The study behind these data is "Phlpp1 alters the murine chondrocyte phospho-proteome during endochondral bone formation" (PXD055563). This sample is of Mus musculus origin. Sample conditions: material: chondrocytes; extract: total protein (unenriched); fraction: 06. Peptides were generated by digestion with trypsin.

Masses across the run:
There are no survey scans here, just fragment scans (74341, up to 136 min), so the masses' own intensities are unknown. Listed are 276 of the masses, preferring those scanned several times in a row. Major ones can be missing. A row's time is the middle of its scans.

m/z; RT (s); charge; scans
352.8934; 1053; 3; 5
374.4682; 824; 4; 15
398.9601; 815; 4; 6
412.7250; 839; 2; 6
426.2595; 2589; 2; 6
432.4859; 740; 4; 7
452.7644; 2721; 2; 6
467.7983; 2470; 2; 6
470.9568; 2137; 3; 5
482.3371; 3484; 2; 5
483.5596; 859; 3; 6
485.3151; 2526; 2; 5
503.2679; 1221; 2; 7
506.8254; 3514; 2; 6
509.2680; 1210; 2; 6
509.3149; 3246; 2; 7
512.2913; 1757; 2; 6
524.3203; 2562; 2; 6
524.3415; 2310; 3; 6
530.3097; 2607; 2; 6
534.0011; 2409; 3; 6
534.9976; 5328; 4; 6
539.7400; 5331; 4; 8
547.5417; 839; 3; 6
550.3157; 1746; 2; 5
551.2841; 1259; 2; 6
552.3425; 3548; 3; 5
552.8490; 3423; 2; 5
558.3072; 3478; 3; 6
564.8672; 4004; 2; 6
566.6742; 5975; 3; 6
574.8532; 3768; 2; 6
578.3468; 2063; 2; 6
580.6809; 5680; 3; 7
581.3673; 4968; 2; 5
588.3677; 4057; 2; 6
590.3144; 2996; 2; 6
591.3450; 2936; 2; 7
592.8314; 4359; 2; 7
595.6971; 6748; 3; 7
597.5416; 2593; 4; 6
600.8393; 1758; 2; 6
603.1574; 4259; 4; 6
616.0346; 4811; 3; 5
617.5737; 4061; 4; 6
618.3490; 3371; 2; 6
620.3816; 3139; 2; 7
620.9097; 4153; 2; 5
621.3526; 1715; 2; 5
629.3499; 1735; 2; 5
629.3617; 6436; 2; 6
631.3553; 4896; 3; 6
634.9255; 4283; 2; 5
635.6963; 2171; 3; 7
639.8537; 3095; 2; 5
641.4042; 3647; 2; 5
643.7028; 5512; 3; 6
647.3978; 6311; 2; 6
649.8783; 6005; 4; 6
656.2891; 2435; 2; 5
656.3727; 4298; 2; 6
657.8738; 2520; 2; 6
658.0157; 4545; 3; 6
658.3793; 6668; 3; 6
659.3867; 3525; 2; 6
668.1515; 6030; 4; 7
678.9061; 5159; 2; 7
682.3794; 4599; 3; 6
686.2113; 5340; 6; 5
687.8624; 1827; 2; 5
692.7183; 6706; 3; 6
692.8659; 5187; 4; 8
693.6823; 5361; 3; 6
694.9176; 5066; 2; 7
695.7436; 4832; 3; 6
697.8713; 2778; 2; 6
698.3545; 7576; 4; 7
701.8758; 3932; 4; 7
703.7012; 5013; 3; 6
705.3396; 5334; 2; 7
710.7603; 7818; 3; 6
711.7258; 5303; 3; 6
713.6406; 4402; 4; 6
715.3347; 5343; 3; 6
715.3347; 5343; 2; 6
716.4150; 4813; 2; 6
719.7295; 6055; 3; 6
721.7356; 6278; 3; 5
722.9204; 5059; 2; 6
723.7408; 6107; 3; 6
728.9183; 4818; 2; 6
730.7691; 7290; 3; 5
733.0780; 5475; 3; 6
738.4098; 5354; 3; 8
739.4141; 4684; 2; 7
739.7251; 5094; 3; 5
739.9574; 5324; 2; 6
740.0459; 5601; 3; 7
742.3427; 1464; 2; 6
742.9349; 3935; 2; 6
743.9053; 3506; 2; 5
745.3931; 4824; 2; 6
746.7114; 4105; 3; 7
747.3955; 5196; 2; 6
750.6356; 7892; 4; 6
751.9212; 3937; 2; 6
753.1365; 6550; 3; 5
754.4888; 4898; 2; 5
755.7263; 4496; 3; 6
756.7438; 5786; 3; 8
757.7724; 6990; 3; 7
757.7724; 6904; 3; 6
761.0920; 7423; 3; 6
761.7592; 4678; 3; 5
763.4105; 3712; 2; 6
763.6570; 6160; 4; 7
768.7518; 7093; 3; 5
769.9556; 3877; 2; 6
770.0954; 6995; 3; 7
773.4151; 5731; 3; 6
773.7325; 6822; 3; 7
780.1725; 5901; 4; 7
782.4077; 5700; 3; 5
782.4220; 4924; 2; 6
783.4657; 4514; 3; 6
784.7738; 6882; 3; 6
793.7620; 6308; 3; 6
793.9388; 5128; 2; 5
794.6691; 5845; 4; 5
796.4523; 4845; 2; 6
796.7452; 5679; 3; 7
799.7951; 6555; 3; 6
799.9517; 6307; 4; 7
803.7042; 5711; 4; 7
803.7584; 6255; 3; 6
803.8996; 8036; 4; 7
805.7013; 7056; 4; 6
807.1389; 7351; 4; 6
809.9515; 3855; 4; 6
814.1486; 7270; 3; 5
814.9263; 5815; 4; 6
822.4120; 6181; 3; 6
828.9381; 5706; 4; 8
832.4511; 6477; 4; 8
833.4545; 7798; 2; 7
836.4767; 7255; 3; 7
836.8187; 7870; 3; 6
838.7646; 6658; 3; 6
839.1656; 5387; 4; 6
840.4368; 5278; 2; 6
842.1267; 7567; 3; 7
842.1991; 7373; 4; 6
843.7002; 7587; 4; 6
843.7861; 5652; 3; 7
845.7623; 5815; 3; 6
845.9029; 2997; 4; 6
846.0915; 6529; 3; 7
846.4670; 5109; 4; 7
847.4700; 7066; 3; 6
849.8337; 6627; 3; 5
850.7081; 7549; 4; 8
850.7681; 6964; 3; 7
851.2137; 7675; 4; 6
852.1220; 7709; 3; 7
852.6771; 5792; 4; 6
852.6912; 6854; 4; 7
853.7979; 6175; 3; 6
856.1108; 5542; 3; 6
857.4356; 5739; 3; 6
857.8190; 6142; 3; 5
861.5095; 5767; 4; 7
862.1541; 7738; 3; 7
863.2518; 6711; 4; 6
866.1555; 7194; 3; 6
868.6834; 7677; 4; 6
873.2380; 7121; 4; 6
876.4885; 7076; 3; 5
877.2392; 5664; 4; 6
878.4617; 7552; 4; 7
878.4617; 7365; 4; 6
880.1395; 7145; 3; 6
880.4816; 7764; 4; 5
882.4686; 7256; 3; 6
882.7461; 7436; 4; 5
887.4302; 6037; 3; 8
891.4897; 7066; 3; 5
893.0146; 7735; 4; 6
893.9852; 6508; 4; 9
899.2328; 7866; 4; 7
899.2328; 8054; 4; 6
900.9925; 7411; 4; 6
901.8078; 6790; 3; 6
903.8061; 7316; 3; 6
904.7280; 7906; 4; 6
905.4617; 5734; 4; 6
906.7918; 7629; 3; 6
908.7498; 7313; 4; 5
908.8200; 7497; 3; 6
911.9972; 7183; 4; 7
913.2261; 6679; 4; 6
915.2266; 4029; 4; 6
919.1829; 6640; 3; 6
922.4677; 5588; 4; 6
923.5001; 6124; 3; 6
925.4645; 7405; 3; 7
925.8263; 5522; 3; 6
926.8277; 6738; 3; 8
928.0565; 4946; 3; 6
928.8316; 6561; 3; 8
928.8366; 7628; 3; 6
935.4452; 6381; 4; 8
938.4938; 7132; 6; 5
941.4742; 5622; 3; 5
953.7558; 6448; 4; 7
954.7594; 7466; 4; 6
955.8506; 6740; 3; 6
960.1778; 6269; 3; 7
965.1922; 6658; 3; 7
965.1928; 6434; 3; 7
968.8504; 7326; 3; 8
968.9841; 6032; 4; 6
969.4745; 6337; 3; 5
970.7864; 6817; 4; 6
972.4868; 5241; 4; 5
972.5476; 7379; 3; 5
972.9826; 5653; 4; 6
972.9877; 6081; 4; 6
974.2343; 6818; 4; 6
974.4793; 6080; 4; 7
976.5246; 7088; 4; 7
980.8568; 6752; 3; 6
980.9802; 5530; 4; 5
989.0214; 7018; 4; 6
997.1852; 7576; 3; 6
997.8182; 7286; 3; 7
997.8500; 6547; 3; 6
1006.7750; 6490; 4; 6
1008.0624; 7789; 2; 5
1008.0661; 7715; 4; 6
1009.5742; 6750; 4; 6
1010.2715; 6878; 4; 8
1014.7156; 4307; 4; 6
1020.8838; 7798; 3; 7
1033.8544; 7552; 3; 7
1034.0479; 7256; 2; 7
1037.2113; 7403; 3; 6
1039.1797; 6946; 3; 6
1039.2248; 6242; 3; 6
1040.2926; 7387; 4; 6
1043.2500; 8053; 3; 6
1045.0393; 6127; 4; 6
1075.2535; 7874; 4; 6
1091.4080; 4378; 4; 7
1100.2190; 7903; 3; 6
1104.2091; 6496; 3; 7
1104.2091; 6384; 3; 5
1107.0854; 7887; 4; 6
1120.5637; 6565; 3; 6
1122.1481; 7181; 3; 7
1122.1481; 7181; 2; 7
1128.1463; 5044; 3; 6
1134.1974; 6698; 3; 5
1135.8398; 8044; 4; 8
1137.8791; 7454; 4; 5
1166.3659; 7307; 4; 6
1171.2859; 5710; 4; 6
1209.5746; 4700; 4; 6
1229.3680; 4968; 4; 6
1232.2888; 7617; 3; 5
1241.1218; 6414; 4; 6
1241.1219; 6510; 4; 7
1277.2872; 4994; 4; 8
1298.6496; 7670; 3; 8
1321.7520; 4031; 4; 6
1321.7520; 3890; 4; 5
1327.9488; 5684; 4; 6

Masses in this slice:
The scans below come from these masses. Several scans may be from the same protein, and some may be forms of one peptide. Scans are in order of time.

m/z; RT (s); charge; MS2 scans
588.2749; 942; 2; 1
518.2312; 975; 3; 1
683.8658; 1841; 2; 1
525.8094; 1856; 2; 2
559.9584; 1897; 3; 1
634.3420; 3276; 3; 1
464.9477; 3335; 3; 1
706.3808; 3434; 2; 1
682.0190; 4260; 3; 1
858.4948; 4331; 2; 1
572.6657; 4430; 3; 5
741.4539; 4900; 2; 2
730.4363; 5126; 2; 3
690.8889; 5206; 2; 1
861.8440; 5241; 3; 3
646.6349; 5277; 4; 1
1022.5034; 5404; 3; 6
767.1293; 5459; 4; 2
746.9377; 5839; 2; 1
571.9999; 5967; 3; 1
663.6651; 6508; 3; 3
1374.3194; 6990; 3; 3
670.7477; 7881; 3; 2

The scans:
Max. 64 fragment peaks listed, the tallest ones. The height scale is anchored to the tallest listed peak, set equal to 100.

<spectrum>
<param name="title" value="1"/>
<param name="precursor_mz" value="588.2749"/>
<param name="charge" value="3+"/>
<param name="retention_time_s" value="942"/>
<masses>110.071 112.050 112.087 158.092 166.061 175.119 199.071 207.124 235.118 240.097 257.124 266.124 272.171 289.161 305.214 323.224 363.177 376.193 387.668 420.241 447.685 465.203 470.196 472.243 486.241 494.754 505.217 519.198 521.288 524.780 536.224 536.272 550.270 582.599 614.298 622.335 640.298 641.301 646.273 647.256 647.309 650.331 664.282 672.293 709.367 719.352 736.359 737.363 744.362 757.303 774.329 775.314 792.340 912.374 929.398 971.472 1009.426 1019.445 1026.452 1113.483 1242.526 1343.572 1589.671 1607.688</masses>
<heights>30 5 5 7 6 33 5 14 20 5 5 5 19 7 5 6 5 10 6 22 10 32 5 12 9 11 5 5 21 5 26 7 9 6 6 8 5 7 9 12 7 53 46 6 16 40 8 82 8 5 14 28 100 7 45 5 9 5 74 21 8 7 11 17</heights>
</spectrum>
Ion assignments: Imm-H at 110.071, Imm-R-NH3 at 112.087, y1-NH3 at 158.092, y1 at 175.119, internal PH-CO at 207.124, internal PH at 235.118, internal QQ at 257.124, internal HQ at 266.124, y2 at 289.161, tag ion at 305.214, internal PHQ at 363.177, y3 at 376.193, y6-H2O^2 at 387.668, b1 at 420.241, y7^2 at 465.203, b6^2 at 486.241, y8-NH3^2 at 505.217, y4-NH3 at 519.198, b2 at 521.288, y4 at 536.224, b7^2 at 550.270, p-NH3^3 at 582.599, b8^2 at 614.298, a3 at 622.335, y5-H2O at 646.273, y5-NH3 at 647.256, b3 at 650.331, y5 at 664.282, y11^2 at 672.293, a4 at 709.367, b4-H2O at 719.352, b4 at 737.363, y6-H2O at 774.329, y6-NH3 at 775.314, y6 at 792.340, y7-NH3 at 912.374, y7 at 929.398, b6 at 971.472, y8-NH3 at 1009.426, y8 at 1026.452, y9 at 1113.483, y10 at 1242.526, y11 at 1343.572
Call: [TMTpro]-DTESPHQQC[Carbamidomethyl]SNR [near certain]
From: Ankyrin repeat and KH domain containing 1 (Ankhd1, E9PUR0)

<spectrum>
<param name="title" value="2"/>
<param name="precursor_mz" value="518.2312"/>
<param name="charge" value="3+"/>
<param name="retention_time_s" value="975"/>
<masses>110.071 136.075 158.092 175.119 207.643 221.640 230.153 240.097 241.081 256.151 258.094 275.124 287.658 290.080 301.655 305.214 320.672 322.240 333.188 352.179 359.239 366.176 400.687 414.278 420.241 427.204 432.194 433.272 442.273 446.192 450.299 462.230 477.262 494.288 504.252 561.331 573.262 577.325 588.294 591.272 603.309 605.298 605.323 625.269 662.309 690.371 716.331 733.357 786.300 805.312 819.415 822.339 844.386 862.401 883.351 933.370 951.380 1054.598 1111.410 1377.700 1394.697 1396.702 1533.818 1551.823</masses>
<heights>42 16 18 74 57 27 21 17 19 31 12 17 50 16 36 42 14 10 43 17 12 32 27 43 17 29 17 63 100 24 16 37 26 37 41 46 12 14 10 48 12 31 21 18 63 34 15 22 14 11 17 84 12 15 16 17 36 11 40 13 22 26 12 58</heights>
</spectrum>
Ion assignments: Imm-H at 110.071, y1-NH3 at 158.092, y1 at 175.119, b1^2 at 221.640, internal C[Carbamidomethyl]E at 290.080, b2^2 at 301.655, tag ion at 305.214, y3 at 333.188, b3^2 at 366.176, a1 at 414.278, b1 at 442.273, b4^2 at 446.192, y4 at 462.230, y5-H2O at 573.262, y5 at 591.272, y6 at 662.309, y7-NH3 at 805.312, y7 at 822.339, y8-H2O at 933.370, y8 at 951.380, y9 at 1111.410
Call: [TMTpro]-HC[Carbamidomethyl]EC[Carbamidomethyl]AEEGTR [near certain]
From: Cullin-associated NEDD8-dissociated protein 1 (Cand1, Q6ZQ38)

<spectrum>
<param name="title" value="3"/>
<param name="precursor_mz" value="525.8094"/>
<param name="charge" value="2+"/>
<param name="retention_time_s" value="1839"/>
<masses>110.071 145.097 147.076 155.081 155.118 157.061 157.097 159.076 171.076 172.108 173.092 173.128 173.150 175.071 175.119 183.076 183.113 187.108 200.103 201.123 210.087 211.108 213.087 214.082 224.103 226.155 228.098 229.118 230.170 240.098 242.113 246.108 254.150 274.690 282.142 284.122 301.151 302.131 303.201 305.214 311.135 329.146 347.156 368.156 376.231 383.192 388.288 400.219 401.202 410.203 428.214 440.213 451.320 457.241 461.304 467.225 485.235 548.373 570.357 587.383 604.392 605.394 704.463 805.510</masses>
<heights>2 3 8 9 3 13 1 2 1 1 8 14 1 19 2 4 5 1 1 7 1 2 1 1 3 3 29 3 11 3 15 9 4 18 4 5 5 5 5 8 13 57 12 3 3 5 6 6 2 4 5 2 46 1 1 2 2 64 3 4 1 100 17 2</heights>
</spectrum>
Ion assignments: internal AT-CO at 145.097, a2 at 147.076, internal GP at 155.081, b2-H2O at 157.061, internal VG at 157.097, internal SA at 159.076, internal AT at 173.092, internal TV-CO at 173.128, b2 at 175.071, internal TV-H2O at 183.113, internal TV at 201.123, b3-H2O at 228.098, b3 at 246.108, internal VGP at 254.150, tag ion at 305.214, b4-H2O at 329.146, b4 at 347.156, b5-H2O at 428.214, y1 at 451.320, b6-H2O at 485.235, y2 at 548.373, y3-H2O at 587.383, y3 at 605.394, y4 at 704.463, y5 at 805.510
Call: SSATVGPK[TMTpro] [near certain]
From: Histone H2AX (H2ax, P27661)

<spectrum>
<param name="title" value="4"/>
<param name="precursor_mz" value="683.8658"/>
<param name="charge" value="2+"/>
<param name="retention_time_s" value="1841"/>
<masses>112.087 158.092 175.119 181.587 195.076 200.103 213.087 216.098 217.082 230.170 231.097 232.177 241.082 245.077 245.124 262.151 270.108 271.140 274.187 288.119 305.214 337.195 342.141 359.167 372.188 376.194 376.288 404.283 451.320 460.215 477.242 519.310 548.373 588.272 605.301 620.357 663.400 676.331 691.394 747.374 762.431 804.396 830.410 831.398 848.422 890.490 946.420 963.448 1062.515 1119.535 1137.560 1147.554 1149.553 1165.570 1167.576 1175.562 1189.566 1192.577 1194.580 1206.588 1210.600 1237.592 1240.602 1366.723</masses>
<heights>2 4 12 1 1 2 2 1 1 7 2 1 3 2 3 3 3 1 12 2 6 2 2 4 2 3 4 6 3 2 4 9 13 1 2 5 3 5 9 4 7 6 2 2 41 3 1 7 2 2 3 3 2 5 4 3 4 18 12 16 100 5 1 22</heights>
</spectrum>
Ion assignments: Imm-R-NH3 at 112.087, y1-NH3 at 158.092, y1 at 175.119, y2-NH3 at 245.124, y2 at 262.151, internal DTA-H2O at 270.108, internal AAQ at 271.140, internal DTA at 288.119, tag ion at 305.214, y3-NH3 at 359.167, internal TAAQ at 372.188, y3 at 376.194, a1 at 376.288, b1 at 404.283, y4-NH3 at 460.215, y4 at 477.242, b2 at 519.310, y5-NH3 at 588.272, y5 at 605.301, b3 at 620.357, a4 at 663.400, y6 at 676.331, b4 at 691.394, y7 at 747.374, b5 at 762.431, y8-H2O at 830.410, y8-NH3 at 831.398, y8 at 848.422, b6 at 890.490, y9-NH3 at 946.420, y9 at 963.448, p at 1366.723
Call: [TMTpro]-VDTAAQTNSR [near certain]
From: Insulin receptor substrate 1 (Irs1, P35569)

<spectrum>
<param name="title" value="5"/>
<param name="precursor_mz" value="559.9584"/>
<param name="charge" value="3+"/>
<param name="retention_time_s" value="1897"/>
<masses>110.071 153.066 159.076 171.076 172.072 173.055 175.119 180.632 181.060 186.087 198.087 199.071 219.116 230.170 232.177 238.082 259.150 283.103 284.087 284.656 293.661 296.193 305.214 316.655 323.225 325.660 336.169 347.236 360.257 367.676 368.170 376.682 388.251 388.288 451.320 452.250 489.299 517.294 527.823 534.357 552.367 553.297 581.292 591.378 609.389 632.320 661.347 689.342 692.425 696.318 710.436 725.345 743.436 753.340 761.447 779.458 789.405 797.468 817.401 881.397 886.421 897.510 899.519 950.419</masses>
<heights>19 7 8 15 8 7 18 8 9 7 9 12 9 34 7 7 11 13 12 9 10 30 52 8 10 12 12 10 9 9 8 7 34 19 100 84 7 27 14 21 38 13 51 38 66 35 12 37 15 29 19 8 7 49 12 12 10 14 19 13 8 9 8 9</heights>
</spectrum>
Ion assignments: internal TG at 159.076, internal N[Deamidated]G at 173.055, internal GQ at 186.087, y3-H2O^2 at 296.193, tag ion at 305.214, y1 at 451.320, b1 at 452.250, b2-CH4SO at 517.294, y2-H2O at 534.357, y2 at 552.367, a2 at 553.297, b2 at 581.292, y3-H2O at 591.378, y3 at 609.389, b3-CH4SO at 632.320, b4-CH4SO at 689.342, y4-H2O at 692.425, b3 at 696.318, y4 at 710.436, a4 at 725.345, b4 at 753.340, y5-H2O at 779.458, y5 at 797.468, b5-CH4SO at 817.401, b5 at 881.397, b6-H2O at 950.419
Call: [TMTpro]-M[Oxidation]EN[Deamidated]GQSTGTK[TMTpro] [near certain]
From: Poly(U)-binding-splicing factor PUF60 (Puf60, Q3UEB3)

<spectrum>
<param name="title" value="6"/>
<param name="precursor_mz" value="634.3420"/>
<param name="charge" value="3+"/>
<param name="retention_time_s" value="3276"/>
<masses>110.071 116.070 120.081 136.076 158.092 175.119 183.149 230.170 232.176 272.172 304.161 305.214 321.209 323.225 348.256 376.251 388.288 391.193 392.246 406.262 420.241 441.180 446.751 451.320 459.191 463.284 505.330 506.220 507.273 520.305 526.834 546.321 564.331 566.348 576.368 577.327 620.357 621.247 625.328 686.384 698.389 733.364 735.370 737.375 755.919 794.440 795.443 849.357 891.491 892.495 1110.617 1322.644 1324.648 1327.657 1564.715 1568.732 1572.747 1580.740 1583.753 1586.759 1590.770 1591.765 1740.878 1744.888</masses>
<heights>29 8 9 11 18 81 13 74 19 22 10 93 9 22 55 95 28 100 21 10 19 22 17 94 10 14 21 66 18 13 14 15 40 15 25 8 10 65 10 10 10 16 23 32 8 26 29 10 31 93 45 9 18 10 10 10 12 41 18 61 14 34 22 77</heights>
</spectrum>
Ion assignments: y1-NH3 at 158.092, y1 at 175.119, y2 at 304.161, tag ion at 305.214, y3 at 391.193, a1 at 392.246, b1 at 420.241, y4 at 506.220, b2 at 507.273, b4^2 at 526.834, b3 at 620.357, y5 at 621.247, b8^2 at 755.919, y7 at 849.357
Call: [TMTpro]-DSIK[TMTpro]LDDDSER [near certain]
From: Cullin-associated NEDD8-dissociated protein 1 (Cand1, Q6ZQ38)

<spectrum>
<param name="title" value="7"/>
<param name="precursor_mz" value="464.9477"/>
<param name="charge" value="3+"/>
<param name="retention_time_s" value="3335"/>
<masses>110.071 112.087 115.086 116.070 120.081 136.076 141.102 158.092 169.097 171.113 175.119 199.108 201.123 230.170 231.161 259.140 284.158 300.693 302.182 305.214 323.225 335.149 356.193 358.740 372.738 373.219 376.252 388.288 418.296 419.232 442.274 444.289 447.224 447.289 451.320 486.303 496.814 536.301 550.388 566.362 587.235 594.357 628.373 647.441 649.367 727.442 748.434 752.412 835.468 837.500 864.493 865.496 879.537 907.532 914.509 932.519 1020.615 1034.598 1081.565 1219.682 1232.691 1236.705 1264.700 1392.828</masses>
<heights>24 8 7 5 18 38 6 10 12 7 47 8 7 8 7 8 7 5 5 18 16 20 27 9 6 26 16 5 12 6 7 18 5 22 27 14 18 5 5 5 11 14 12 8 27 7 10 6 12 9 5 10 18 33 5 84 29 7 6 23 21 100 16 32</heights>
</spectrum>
Ion assignments: Imm-R-NH3 at 112.087, Imm-Y at 136.076, y1-NH3 at 158.092, y1 at 175.119, b1^2 at 231.161, y2-NH3 at 259.140, internal PSV at 284.158, tag ion at 305.214, y3-NH3 at 356.193, b4^2 at 372.738, y3 at 373.219, internal PSVY at 447.224, y4 at 486.303, b3-NH3 at 628.373, y5 at 649.367, b4-NH3 at 727.442, y6 at 748.434, y7 at 835.468, a5 at 879.537, b5 at 907.532, y8-H2O at 914.509, y8 at 932.519, b6 at 1020.615, p at 1392.828
Call: [TMTpro]-RPSVYLPTR [near certain]
From: DET1- and DDB1-associated protein 1 (Dda1, Q9D9Z5)

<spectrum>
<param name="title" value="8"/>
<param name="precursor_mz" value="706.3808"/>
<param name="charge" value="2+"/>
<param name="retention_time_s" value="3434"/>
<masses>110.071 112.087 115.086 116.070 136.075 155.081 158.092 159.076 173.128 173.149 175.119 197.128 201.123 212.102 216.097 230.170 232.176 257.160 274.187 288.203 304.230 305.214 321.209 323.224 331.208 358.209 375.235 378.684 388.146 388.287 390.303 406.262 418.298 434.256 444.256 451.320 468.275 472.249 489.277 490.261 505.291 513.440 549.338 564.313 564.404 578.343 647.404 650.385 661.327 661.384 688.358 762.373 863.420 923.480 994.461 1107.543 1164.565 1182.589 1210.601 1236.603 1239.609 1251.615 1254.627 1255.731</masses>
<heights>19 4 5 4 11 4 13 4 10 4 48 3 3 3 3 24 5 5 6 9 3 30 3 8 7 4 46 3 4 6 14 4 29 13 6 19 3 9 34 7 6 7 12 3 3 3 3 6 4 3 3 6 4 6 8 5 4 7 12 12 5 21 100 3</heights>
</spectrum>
Ion assignments: Imm-R-NH3 at 112.087, y1-NH3 at 158.092, y1 at 175.119, y2-NH3 at 257.160, y2 at 274.187, tag ion at 305.214, y3-NH3 at 358.209, y3 at 375.235, internal TGN[Deamidated]N at 388.146, a1 at 390.303, b1 at 418.298, y4-NH3 at 472.249, y4 at 489.277, b2 at 549.338, b3 at 650.385, y6 at 661.327, y7 at 762.373, y8 at 863.420, b6 at 923.480, y9 at 994.461
Call: [TMTpro]-LMTTGN[Deamidated]NTVR [very likely]; else [TMTpro]-LMTTGNN[Deamidated]TVR [long shot]
From: Ubiquitin-conjugating enzyme E2 Z (Ube2z, Q3UE37)

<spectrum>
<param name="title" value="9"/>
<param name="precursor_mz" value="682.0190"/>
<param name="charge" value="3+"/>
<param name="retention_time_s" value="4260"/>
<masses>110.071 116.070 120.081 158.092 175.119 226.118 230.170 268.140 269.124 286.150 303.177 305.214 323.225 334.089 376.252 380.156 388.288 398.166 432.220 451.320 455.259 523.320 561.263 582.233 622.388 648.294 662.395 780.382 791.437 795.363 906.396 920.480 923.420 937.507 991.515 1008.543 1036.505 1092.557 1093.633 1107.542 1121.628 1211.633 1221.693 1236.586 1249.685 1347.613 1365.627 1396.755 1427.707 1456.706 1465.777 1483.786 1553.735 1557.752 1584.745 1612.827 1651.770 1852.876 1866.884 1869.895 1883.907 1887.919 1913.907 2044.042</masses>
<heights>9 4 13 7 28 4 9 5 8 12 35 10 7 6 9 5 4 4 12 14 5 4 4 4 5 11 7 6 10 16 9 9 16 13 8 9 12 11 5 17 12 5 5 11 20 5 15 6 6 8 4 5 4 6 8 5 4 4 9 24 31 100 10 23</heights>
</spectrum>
Ion assignments: Imm-F at 120.081, y1-NH3 at 158.092, y1 at 175.119, y2-NH3 at 286.150, y2 at 303.177, tag ion at 305.214, b1 at 376.252, y3 at 432.220, b2 at 523.320, y4 at 561.263, y5 at 648.294, b3-NH3 at 662.395, b4-NH3 at 791.437, y6 at 795.363, y7-NH3 at 906.396, b5-NH3 at 920.480, y7 at 923.420, b5 at 937.507, b6-NH3 at 991.515, b6 at 1008.543, y8 at 1036.505, a7 at 1093.633, y9 at 1107.542, b7 at 1121.628, a8 at 1221.693, y10 at 1236.586, b8 at 1249.685, y11-H2O at 1347.613, y11 at 1365.627, b9 at 1396.755, b10-H2O at 1465.777, b10 at 1483.786, b11 at 1612.827, y13-NH3 at 1651.770, p at 2044.042
Call: [TMTpro]-AFREEAIQFSEEQR [near certain]
From: X-ray repair cross-complementing protein 5 (Xrcc5, P27641)

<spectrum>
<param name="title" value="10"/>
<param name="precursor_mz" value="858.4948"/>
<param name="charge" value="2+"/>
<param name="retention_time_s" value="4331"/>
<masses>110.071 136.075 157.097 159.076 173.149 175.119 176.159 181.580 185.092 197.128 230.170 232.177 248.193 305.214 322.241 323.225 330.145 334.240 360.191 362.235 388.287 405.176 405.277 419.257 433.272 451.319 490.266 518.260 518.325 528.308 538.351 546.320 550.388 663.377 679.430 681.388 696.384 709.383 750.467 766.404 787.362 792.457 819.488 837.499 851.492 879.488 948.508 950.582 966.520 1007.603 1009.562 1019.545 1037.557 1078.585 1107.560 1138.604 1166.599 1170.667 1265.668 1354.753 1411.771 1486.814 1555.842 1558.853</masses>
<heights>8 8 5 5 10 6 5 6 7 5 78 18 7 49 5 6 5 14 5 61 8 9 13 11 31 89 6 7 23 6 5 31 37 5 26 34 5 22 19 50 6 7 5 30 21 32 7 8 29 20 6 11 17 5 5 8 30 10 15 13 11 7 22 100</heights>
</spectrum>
Ion assignments: Imm-Y at 136.075, internal PS-CO at 157.097, internal SA at 159.076, internal PS at 185.092, tag ion at 305.214, a1 at 334.240, b1 at 362.235, internal PSYG at 405.176, y5^2 at 419.257, y1 at 451.319, internal PSYGL at 518.260, a3 at 518.325, b3-H2O at 528.308, b3 at 546.320, y2 at 550.388, y3 at 679.430, a4 at 681.388, b4 at 709.383, y4 at 750.467, b5 at 766.404, y5-H2O at 819.488, y5 at 837.499, a6 at 851.492, b6 at 879.488, b7-H2O at 948.508, y6 at 950.582, b7 at 966.520, y7 at 1007.603, a8 at 1009.562, b8-H2O at 1019.545, b8 at 1037.557, a9 at 1138.604, b9 at 1166.599, y8 at 1170.667, b10 at 1265.668, y10 at 1354.753
Call: [TMTpro]-GPSYGLSAEVK[TMTpro] [near certain]
From: Calponin-3 (Cnn3, Q9DAW9) (or a close relative)

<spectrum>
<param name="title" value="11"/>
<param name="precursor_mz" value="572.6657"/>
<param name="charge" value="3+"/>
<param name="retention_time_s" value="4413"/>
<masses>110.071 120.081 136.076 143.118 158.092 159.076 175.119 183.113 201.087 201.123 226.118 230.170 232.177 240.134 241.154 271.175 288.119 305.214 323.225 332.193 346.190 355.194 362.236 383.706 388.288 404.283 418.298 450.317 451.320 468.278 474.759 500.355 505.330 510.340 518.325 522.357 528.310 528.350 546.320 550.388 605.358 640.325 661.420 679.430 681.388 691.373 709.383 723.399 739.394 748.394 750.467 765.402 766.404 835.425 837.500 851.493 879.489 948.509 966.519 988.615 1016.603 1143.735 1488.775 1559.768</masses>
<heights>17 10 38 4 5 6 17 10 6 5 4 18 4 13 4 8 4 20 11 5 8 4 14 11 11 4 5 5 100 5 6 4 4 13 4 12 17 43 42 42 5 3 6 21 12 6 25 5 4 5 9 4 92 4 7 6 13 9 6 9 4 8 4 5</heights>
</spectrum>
Same neutral mass as scan 10, in a different charge state. Shared peaks include that scan's b5, b6, b7, y1, y2, y3, y4 and y5.
Ion assignments: Imm-Y at 136.076, internal SA at 159.076, internal LS-H2O at 183.113, internal AE at 201.087, internal LS at 201.123, internal SAE at 288.119, tag ion at 305.214, b1 at 362.236, y1 at 451.320, a3 at 518.325, b3-H2O at 528.310, b3 at 546.320, y2 at 550.388, y3-H2O at 661.420, y3 at 679.430, a4 at 681.388, b4-H2O at 691.373, b4 at 709.383, b5-H2O at 748.394, y4 at 750.467, b5 at 766.404, y5 at 837.500, a6 at 851.493, b6 at 879.489, b7-H2O at 948.509, b7 at 966.519
Call: [TMTpro]-GPSYGLSAEVK[TMTpro] [near certain]
From: Calponin-3 (Cnn3, Q9DAW9) (or a close relative)

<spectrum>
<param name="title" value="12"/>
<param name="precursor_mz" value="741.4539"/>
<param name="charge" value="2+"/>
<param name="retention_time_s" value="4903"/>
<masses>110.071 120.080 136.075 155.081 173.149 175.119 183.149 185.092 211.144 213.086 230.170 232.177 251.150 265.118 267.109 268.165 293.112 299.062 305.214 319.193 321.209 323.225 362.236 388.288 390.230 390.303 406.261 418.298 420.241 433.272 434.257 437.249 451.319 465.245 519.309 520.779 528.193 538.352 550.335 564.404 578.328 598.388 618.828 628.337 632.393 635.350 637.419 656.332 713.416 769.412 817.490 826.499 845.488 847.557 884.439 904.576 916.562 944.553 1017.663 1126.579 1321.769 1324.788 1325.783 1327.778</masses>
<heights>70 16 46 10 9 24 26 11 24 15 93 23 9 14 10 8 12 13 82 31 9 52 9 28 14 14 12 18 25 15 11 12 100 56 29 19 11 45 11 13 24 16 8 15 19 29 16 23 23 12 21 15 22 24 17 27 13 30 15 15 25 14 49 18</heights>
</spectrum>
Ion assignments: internal LGP at 268.165, tag ion at 305.214, a1 at 437.249, y1 at 451.319, b1 at 465.245, y2 at 538.352, a2 at 550.335, b2 at 578.328, b3 at 635.350, y3 at 637.419, a5 at 817.490, b5 at 845.488, y5 at 847.557, y6 at 904.576, a6 at 916.562, b6 at 944.553, y7 at 1017.663
Call: [TMTpro]-C[Carbamidomethyl]LGPLVSK[TMTpro] [near certain]
From: Cullin-associated NEDD8-dissociated protein 1 (Cand1, Q6ZQ38)

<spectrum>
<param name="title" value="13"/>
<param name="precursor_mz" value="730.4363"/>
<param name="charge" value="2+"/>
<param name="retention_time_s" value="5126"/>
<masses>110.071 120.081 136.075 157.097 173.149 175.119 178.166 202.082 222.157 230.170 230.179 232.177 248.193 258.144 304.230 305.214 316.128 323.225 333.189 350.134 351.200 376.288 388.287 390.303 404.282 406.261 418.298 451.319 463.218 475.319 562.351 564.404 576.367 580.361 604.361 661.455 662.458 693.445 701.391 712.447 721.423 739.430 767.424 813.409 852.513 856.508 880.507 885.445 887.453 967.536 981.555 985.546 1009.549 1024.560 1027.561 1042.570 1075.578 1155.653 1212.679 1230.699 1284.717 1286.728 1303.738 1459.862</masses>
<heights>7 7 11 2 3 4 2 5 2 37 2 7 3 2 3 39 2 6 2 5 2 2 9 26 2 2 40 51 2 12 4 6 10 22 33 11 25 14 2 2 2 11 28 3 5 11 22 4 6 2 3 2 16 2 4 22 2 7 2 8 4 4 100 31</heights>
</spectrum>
Ion assignments: Imm-Y at 136.075, tag ion at 305.214, internal GEY at 350.134, a1 at 390.303, b1 at 418.298, y1 at 451.319, internal GEYL at 463.218, b2 at 475.319, y2-H2O at 562.351, a3 at 576.367, y2 at 580.361, b3 at 604.361, y3 at 693.445, p-H2O^2 at 721.423, a4 at 739.430, b4 at 767.424, a5 at 852.513, y4 at 856.508, b5 at 880.507, y5-H2O at 967.536, a6 at 981.555, y5 at 985.546, b6 at 1009.549, y6-H2O at 1024.560, y6 at 1042.570, p at 1459.862
Call: [TMTpro]-IGEYLEK[TMTpro] [near certain]
From: Cullin-associated NEDD8-dissociated protein 1 (Cand1, Q6ZQ38)

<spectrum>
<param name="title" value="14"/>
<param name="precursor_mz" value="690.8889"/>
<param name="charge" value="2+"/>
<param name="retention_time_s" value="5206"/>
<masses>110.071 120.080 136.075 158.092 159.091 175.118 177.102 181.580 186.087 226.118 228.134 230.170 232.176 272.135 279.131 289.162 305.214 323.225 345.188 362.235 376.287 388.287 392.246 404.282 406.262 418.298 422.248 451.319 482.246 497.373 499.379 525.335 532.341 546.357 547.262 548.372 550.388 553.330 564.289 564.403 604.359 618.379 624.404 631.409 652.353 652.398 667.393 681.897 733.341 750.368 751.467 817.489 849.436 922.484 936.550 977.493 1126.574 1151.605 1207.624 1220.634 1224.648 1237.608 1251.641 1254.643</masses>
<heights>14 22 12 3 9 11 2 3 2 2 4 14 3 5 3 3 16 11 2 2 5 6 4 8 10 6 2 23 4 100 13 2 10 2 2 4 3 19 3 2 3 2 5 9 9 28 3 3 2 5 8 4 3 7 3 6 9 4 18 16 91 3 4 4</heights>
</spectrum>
Ion assignments: Imm-F at 120.080, y1-NH3 at 158.092, Imm-W at 159.091, y1 at 175.118, y2-NH3 at 272.135, y2 at 289.162, tag ion at 305.214, a1 at 376.287, b1 at 404.282, b2 at 532.341, y4-NH3 at 547.262, y4 at 564.289, b3 at 631.409, y5-NH3 at 733.341, y5 at 750.368, b4 at 817.489, y6 at 849.436, y7 at 977.493
Call: [TMTpro]-VQVWFQNR [near certain]
From: Paired mesoderm homeobox protein 1 (Prrx1, P63013) (or a close relative)

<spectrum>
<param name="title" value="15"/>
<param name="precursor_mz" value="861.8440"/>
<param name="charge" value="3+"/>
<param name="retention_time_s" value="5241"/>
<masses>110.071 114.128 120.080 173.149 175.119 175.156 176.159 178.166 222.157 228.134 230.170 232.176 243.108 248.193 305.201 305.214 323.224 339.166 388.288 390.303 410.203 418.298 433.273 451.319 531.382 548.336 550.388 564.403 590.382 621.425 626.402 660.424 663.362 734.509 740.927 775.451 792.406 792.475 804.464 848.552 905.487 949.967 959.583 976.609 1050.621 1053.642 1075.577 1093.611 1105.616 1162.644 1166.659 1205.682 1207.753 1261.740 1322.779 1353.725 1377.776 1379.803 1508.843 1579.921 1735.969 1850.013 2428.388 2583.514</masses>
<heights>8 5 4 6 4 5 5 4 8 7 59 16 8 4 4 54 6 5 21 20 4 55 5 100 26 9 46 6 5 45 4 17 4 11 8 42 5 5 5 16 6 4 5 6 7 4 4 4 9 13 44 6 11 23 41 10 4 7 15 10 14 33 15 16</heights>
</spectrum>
Ion assignments: internal VQ at 228.134, internal QN at 243.108, tag ion at 305.214, a1 at 390.303, b1 at 418.298, y1 at 451.319, b2 at 531.382, internal DK[TMTpro] at 548.336, y2 at 550.388, y3 at 621.425, b3 at 660.424, internal DK[TMTpro]N[Deamidated] at 663.362, y4 at 734.509, b4 at 775.451, internal EDK[TMTpro]N[Deamidated] at 792.406, b9^2 at 804.464, y5 at 848.552, y6-NH3 at 959.583, y6 at 976.609, b5 at 1207.753, y9 at 1261.740, b6 at 1322.779, b7 at 1379.803, b8 at 1508.843, b10 at 1735.969, b11 at 1850.013, p at 2583.514
Call: [TMTpro]-LLEDK[TMTpro]N[Deamidated]GEVQNLAVK[TMTpro] [near certain]
From: Cullin-associated NEDD8-dissociated protein 1 (Cand1, Q6ZQ38)

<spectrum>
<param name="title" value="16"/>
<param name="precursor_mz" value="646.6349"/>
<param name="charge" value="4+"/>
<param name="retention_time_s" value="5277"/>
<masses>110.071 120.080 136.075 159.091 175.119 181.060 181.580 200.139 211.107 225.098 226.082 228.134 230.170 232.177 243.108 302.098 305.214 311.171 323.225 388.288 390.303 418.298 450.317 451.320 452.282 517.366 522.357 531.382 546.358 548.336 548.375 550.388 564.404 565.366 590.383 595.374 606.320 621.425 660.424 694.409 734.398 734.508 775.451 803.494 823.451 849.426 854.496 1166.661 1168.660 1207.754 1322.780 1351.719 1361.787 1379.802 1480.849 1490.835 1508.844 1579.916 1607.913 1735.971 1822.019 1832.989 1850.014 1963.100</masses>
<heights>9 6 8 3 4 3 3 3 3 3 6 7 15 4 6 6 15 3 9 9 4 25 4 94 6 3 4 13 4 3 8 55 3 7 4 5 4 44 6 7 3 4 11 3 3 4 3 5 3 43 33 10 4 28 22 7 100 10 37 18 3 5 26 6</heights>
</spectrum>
Same neutral mass as scan 15, at another charge. Shared peaks include scan 15's b7, b8, b10, b11, y1, y2, y3 and y4.
Ion assignments: internal VQ-CO at 200.139, internal VQ at 228.134, internal QN at 243.108, internal N[Deamidated]GE at 302.098, tag ion at 305.214, a1 at 390.303, b1 at 418.298, y1 at 451.320, b2 at 531.382, internal DK[TMTpro] at 548.336, y2 at 550.388, b5-H2O^2 at 595.374, y3 at 621.425, b3 at 660.424, internal K[TMTpro]N[Deamidated]GE at 734.398, y4 at 734.508, b4 at 775.451, b5 at 1207.754, b6 at 1322.780, b7-H2O at 1361.787, b7 at 1379.802, a8 at 1480.849, b8-H2O at 1490.835, b8 at 1508.844, a9 at 1579.916, b9 at 1607.913, b10 at 1735.971, a11 at 1822.019, b11-NH3 at 1832.989, b11 at 1850.014, b12 at 1963.100
Call: [TMTpro]-LLEDK[TMTpro]N[Deamidated]GEVQNLAVK[TMTpro] [near certain]
From: Cullin-associated NEDD8-dissociated protein 1 (Cand1, Q6ZQ38)

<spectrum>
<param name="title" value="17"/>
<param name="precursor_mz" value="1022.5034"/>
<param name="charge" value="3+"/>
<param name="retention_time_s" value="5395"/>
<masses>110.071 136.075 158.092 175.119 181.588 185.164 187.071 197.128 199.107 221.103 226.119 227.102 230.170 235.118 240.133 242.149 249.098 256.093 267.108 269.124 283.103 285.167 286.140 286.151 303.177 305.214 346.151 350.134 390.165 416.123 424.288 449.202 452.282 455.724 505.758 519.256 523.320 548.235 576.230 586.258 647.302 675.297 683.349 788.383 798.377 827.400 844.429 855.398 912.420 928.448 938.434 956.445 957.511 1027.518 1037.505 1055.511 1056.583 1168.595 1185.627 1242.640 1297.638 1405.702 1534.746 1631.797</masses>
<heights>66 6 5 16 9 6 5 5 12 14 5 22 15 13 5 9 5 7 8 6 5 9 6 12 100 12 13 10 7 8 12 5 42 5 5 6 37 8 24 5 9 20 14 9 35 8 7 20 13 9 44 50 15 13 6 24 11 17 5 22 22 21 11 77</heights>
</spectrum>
Ion assignments: Imm-H at 110.071, Imm-Y at 136.075, y1-NH3 at 158.092, y1 at 175.119, internal GE at 187.071, internal PE-CO at 199.107, internal PE at 227.102, internal HP at 235.118, internal IQ at 242.149, internal EH-H2O at 249.098, internal EH at 267.108, y2-H2O at 285.167, internal GEV at 286.140, y2-NH3 at 286.151, y2 at 303.177, tag ion at 305.214, internal EYG at 350.134, internal PEY at 390.165, a1 at 424.288, internal YGEV at 449.202, b1 at 452.282, b2 at 523.320, internal PEYGE at 576.230, y5-NH3 at 586.258, internal PEYGEV at 675.297, b3 at 683.349, b4 at 798.377, y7-NH3 at 827.400, y7 at 844.429, b5 at 855.398, a6 at 928.448, b6-H2O at 938.434, b6 at 956.445, y8 at 957.511, a7 at 1027.518, b7-H2O at 1037.505, b7 at 1055.511, y9 at 1056.583, b8 at 1168.595, y10 at 1185.627, y11 at 1242.640, b9 at 1297.638, y12 at 1405.702, y13 at 1534.746, y14 at 1631.797
Call: [TMTpro]-FAC[Carbamidomethyl]N[Deamidated]GTVIEHPEYGEVIQLQGDQR [near certain]
From: Eukaryotic translation initiation factor 1b (Eif1b, Q9CXU9) (or a close relative)

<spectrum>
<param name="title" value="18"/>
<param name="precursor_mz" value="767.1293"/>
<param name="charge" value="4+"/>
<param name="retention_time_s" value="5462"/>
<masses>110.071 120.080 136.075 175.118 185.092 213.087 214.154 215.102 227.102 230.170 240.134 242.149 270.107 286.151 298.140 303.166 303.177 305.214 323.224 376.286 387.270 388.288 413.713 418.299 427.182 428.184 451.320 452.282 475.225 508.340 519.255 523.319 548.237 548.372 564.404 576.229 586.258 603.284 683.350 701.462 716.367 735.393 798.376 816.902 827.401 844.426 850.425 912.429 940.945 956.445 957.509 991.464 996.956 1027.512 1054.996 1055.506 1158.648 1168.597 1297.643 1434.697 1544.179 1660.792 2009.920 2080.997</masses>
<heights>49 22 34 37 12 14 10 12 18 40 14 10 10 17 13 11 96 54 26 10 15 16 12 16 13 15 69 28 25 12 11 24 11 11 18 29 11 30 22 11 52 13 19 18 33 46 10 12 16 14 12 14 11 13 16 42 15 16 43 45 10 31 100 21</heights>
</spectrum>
Same neutral mass as scan 17, in a different charge state. Recurring here: that scan's b6, b7, b8, b9, y1, y2, y7 and y8.
Ion assignments: Imm-H at 110.071, Imm-F at 120.080, Imm-Y at 136.075, y1 at 175.118, internal IQ-CO at 214.154, internal PE at 227.102, internal IQ at 242.149, y2-NH3 at 286.151, y2 at 303.177, tag ion at 305.214, y7-H2O^2 at 413.713, b1 at 452.282, y4 at 475.225, b2 at 523.319, internal PEYGE at 576.229, y5-NH3 at 586.258, y5 at 603.284, b3 at 683.350, y6 at 716.367, b4 at 798.376, y7-NH3 at 827.401, y7 at 844.426, b13^2 at 912.429, b14^2 at 940.945, b6 at 956.445, y8 at 957.509, b15-NH3^2 at 996.956, a7 at 1027.512, b16^2 at 1054.996, b7 at 1055.506, b8 at 1168.597, b9 at 1297.643, b10 at 1434.697, b12 at 1660.792, b15 at 2009.920
Call: [TMTpro]-FAC[Carbamidomethyl]N[Deamidated]GTVIEHPEYGEVIQLQGDQR [near certain]
From: Eukaryotic translation initiation factor 1b (Eif1b, Q9CXU9) (or a close relative)

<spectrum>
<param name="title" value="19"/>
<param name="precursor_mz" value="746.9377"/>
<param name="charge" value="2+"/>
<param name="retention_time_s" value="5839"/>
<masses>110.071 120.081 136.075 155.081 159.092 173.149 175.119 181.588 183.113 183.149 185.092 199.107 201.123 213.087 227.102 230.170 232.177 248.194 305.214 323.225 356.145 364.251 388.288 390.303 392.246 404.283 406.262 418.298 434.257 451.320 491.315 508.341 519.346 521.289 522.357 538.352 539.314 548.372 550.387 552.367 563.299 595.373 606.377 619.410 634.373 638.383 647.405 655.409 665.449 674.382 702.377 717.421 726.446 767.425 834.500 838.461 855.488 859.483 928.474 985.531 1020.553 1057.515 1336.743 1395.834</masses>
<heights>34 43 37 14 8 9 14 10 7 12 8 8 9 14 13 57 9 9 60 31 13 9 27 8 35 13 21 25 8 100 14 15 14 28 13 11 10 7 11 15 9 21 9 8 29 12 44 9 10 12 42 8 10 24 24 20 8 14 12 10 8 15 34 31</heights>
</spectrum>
Ion assignments: Imm-F at 120.081, tag ion at 305.214, a1 at 364.251, b1 at 392.246, y1 at 451.320, b2 at 491.315, y2 at 508.341, b3 at 638.383, y3 at 655.409, y4 at 726.446, b4 at 767.425, b5 at 838.461, y5 at 855.488, b6 at 985.531
Call: [TMTpro]-SVFEAFGK[TMTpro] [near certain]
From: Poly(U)-binding-splicing factor PUF60 (Puf60, Q3UEB3)
Looks chimeric with: [TMTpro]-SFYPEEVSSM[Oxidation]VLTK[TMTpro] (3+, m/z 747.74): b2 at 539.314, y2 at 552.367, y3 at 665.449, b3 at 702.377, b5 at 928.474, b6 at 1057.515

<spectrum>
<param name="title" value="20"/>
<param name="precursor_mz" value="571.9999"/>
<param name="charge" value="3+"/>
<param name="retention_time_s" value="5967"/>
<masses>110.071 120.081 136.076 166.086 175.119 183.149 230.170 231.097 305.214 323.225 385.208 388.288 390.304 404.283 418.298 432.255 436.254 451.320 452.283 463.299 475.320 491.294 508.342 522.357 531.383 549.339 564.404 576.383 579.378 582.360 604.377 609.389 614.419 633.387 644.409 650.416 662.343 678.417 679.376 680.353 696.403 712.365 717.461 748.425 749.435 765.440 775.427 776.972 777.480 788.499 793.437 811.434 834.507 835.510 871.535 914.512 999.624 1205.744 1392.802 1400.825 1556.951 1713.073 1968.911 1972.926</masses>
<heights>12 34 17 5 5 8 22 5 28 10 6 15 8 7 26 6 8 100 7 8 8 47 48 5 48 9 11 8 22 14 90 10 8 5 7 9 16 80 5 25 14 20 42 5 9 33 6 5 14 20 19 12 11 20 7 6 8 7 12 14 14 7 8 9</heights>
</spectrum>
Ion assignments: tag ion at 305.214, y1 at 451.320, a1 at 463.299, b1 at 491.294, a2 at 576.383, y2 at 582.360, b2 at 604.377, y3-NH3 at 679.376, y3 at 696.403, b3 at 717.461, b4 at 788.499, b5-H2O at 871.535
Call: [TMTpro]-WIIATENMK[TMTpro] [near certain]
From: Large ribosomal subunit protein uL2m (Mrpl2, Q9D773)

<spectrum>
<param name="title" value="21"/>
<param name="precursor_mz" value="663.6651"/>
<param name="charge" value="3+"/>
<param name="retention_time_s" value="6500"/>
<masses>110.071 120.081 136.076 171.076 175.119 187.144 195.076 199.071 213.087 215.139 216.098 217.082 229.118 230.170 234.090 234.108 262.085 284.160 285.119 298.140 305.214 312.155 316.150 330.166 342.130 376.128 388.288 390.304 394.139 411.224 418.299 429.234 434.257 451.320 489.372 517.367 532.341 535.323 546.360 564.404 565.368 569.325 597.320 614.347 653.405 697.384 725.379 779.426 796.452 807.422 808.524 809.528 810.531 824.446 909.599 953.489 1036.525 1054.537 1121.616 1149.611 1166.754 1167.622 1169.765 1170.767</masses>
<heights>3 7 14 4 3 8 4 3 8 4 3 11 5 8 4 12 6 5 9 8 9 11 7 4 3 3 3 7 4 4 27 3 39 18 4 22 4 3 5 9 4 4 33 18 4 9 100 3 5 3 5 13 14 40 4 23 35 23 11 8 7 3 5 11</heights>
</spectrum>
Ion assignments: Imm-Y at 136.076, internal TI-CO at 187.144, internal TI at 215.139, y2-H2O at 216.098, y2-NH3 at 217.082, internal VE at 229.118, internal C[Carbamidomethyl]T-CO at 234.090, y2 at 234.108, internal C[Carbamidomethyl]T at 262.085, internal VDT-H2O at 298.140, tag ion at 305.214, internal VET-H2O at 312.155, internal VDT at 316.150, internal VET at 330.166, y3-H2O at 376.128, y3 at 394.139, internal TIVD at 429.234, b1 at 434.257, a2 at 569.325, b2 at 597.320, a3 at 697.384, b3 at 725.379, a4 at 796.452, b4-NH3 at 807.422, b4 at 824.446, b5 at 953.489, b6-H2O at 1036.525, b6 at 1054.537, b7-H2O at 1149.611, b7 at 1167.622
Call: [TMTpro]-EYQVETIVDTLC[Carbamidomethyl]TN [near certain]
From: Cullin-associated NEDD8-dissociated protein 1 (Cand1, Q6ZQ38)

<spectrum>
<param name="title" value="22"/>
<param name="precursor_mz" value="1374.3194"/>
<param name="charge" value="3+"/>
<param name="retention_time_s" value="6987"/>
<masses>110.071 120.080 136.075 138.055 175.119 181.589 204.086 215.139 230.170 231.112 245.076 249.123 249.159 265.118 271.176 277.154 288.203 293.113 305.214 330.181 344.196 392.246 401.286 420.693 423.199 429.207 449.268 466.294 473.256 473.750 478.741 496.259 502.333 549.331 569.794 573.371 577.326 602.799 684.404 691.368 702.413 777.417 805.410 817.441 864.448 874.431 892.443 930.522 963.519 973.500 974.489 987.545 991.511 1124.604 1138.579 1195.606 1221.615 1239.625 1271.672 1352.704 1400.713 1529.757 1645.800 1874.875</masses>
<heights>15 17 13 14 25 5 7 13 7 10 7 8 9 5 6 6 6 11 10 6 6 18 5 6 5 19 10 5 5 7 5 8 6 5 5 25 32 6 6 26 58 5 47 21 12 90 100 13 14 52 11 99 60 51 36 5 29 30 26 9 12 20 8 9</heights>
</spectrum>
Ion assignments: Imm-H at 110.071, Imm-F at 120.080, Imm-Y at 136.075, y1 at 175.119, internal TL at 215.139, internal FT-H2O at 231.112, internal ED at 245.076, internal FT at 249.123, internal LY-CO at 249.159, internal YE-CO at 265.118, y2-NH3 at 271.176, internal LY at 277.154, y2 at 288.203, internal YE at 293.113, tag ion at 305.214, b1 at 392.246, y3 at 401.286, internal HGLD at 423.199, b2 at 449.268, y4 at 502.333, a3 at 549.331, y5 at 573.371, b3 at 577.326, y6-H2O at 684.404, b4 at 691.368, y6 at 702.413, a5 at 777.417, b5 at 805.410, y7 at 817.441, a6 at 864.448, b6-H2O at 874.431, b6 at 892.443, y8 at 930.522, a7 at 963.519, b7-H2O at 973.500, b7-NH3 at 974.489, y9 at 987.545, b7 at 991.511, y10 at 1124.604, b8 at 1138.579, b9-H2O at 1221.615, b9 at 1239.625, y11 at 1271.672, b10 at 1352.704, y12 at 1400.713, y13 at 1529.757, y16 at 1874.875
Call: [TMTpro]-SGQNNSVFTLYELTSGEDTEDEEFHGLDEATLLR [near certain]
From: Vacuolar protein-sorting-associated protein 25 (Vps25, Q9CQ80)

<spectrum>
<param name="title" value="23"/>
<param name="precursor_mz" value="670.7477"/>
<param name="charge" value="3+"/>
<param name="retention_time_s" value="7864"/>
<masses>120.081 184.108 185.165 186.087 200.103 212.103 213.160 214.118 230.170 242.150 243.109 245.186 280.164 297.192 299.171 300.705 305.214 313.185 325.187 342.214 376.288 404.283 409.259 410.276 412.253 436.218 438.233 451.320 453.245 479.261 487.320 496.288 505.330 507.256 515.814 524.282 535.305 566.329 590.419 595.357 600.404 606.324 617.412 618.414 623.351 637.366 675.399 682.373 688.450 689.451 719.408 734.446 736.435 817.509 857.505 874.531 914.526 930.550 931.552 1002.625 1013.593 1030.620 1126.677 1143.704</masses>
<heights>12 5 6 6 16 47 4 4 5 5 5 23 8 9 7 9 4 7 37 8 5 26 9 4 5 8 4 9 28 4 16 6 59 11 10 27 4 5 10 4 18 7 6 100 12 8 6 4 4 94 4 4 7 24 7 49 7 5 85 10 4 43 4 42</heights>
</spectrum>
Ion assignments: internal PN-CO at 184.108, internal VL-CO at 185.165, internal QG at 186.087, internal AQ at 200.103, internal PN at 212.103, internal VL at 213.160, internal GGV at 214.118, internal IQ at 242.150, internal QGG at 243.109, y2 at 245.186, internal QAV at 299.171, tag ion at 305.214, internal IAQ at 313.185, internal LPN at 325.187, a1 at 376.288, b1 at 404.283, internal IQAV at 412.253, internal PNIQ at 453.245, b2-H2O at 487.320, b2 at 505.330, internal PNIQA at 524.282, a3 at 590.419, b3-H2O at 600.404, b3 at 618.414, internal PNIQAV at 623.351, b4 at 689.451, b5 at 817.509, b6-NH3 at 857.505, b6 at 874.531, b7-NH3 at 914.526, b7 at 931.552, a8 at 1002.625, b8-NH3 at 1013.593, b8 at 1030.620, b9-NH3 at 1126.677, b9 at 1143.704
Call: [TMTpro]-VTIAQGGVLPNIQAVLL [near certain]
From: Histone H2AX (H2ax, P27661) (or a close relative)

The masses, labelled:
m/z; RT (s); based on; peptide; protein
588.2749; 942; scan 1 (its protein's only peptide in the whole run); [TMTpro]-DTESPHQQC[Carbamidomethyl]SNR; Ankhd1 (rests on one peptide)
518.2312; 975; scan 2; [TMTpro]-HC[Carbamidomethyl]EC[Carbamidomethyl]AEEGTR; Cand1
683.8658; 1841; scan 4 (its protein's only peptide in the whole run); [TMTpro]-VDTAAQTNSR; Irs1 (rests on one peptide)
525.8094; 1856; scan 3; SSATVGPK[TMTpro]; H2ax
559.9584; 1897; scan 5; [TMTpro]-M[Oxidation]EN[Deamidated]GQSTGTK[TMTpro]; Puf60
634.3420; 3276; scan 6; [TMTpro]-DSIK[TMTpro]LDDDSER; Cand1
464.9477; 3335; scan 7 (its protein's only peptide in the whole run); [TMTpro]-RPSVYLPTR; Dda1 (rests on one peptide)
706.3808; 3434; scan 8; [TMTpro]-LMTTGN[Deamidated]NTVR (site uncertain); Ube2z
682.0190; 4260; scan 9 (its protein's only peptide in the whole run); [TMTpro]-AFREEAIQFSEEQR; Xrcc5 (rests on one peptide)
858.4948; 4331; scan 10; [TMTpro]-GPSYGLSAEVK[TMTpro]; Cnn3 (or a close relative)
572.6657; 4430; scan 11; [TMTpro]-GPSYGLSAEVK[TMTpro]; Cnn3 (or a close relative)
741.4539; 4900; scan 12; [TMTpro]-C[Carbamidomethyl]LGPLVSK[TMTpro]; Cand1
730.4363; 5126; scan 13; [TMTpro]-IGEYLEK[TMTpro]; Cand1
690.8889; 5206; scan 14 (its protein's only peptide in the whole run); [TMTpro]-VQVWFQNR; Prrx1 (or a close relative) (rests on one peptide)
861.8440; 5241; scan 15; [TMTpro]-LLEDK[TMTpro]N[Deamidated]GEVQNLAVK[TMTpro]; Cand1
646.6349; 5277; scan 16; [TMTpro]-LLEDK[TMTpro]N[Deamidated]GEVQNLAVK[TMTpro]; Cand1
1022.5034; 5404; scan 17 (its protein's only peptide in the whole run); [TMTpro]-FAC[Carbamidomethyl]N[Deamidated]GTVIEHPEYGEVIQLQGDQR; Eif1b (or a close relative) (rests on one peptide)
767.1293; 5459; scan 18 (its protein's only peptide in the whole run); [TMTpro]-FAC[Carbamidomethyl]N[Deamidated]GTVIEHPEYGEVIQLQGDQR; Eif1b (or a close relative) (rests on one peptide)
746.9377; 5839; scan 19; [TMTpro]-SVFEAFGK[TMTpro]; Puf60
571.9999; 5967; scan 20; [TMTpro]-WIIATENMK[TMTpro]; Mrpl2
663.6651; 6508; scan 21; [TMTpro]-EYQVETIVDTLC[Carbamidomethyl]TN; Cand1
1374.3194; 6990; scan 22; [TMTpro]-SGQNNSVFTLYELTSGEDTEDEEFHGLDEATLLR; Vps25
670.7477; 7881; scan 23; [TMTpro]-VTIAQGGVLPNIQAVLL; H2ax (or a close relative)

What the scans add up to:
- Scans 2, 6, 12, 13, 15, 16 and 21: 6 peptides of Cullin-associated NEDD8-dissociated protein 1 (Cand1, Q6ZQ38). These scans cover residues 37-47, 56-78, 81-94, 249-255 and 939-948 of its 1230 residues.
- Scans 3 and 23: 2 peptides of Histone H2AX (H2ax, P27661). These scans cover residues 101-117 and 121-128 of its 143 residues. 1 of the peptides could also come from a close relative.
- Scans 5 and 19: 2 peptides of Poly(U)-binding-splicing factor PUF60 (Puf60, Q3UEB3). These scans cover residues 49-58 and 249-256 of its 564 residues.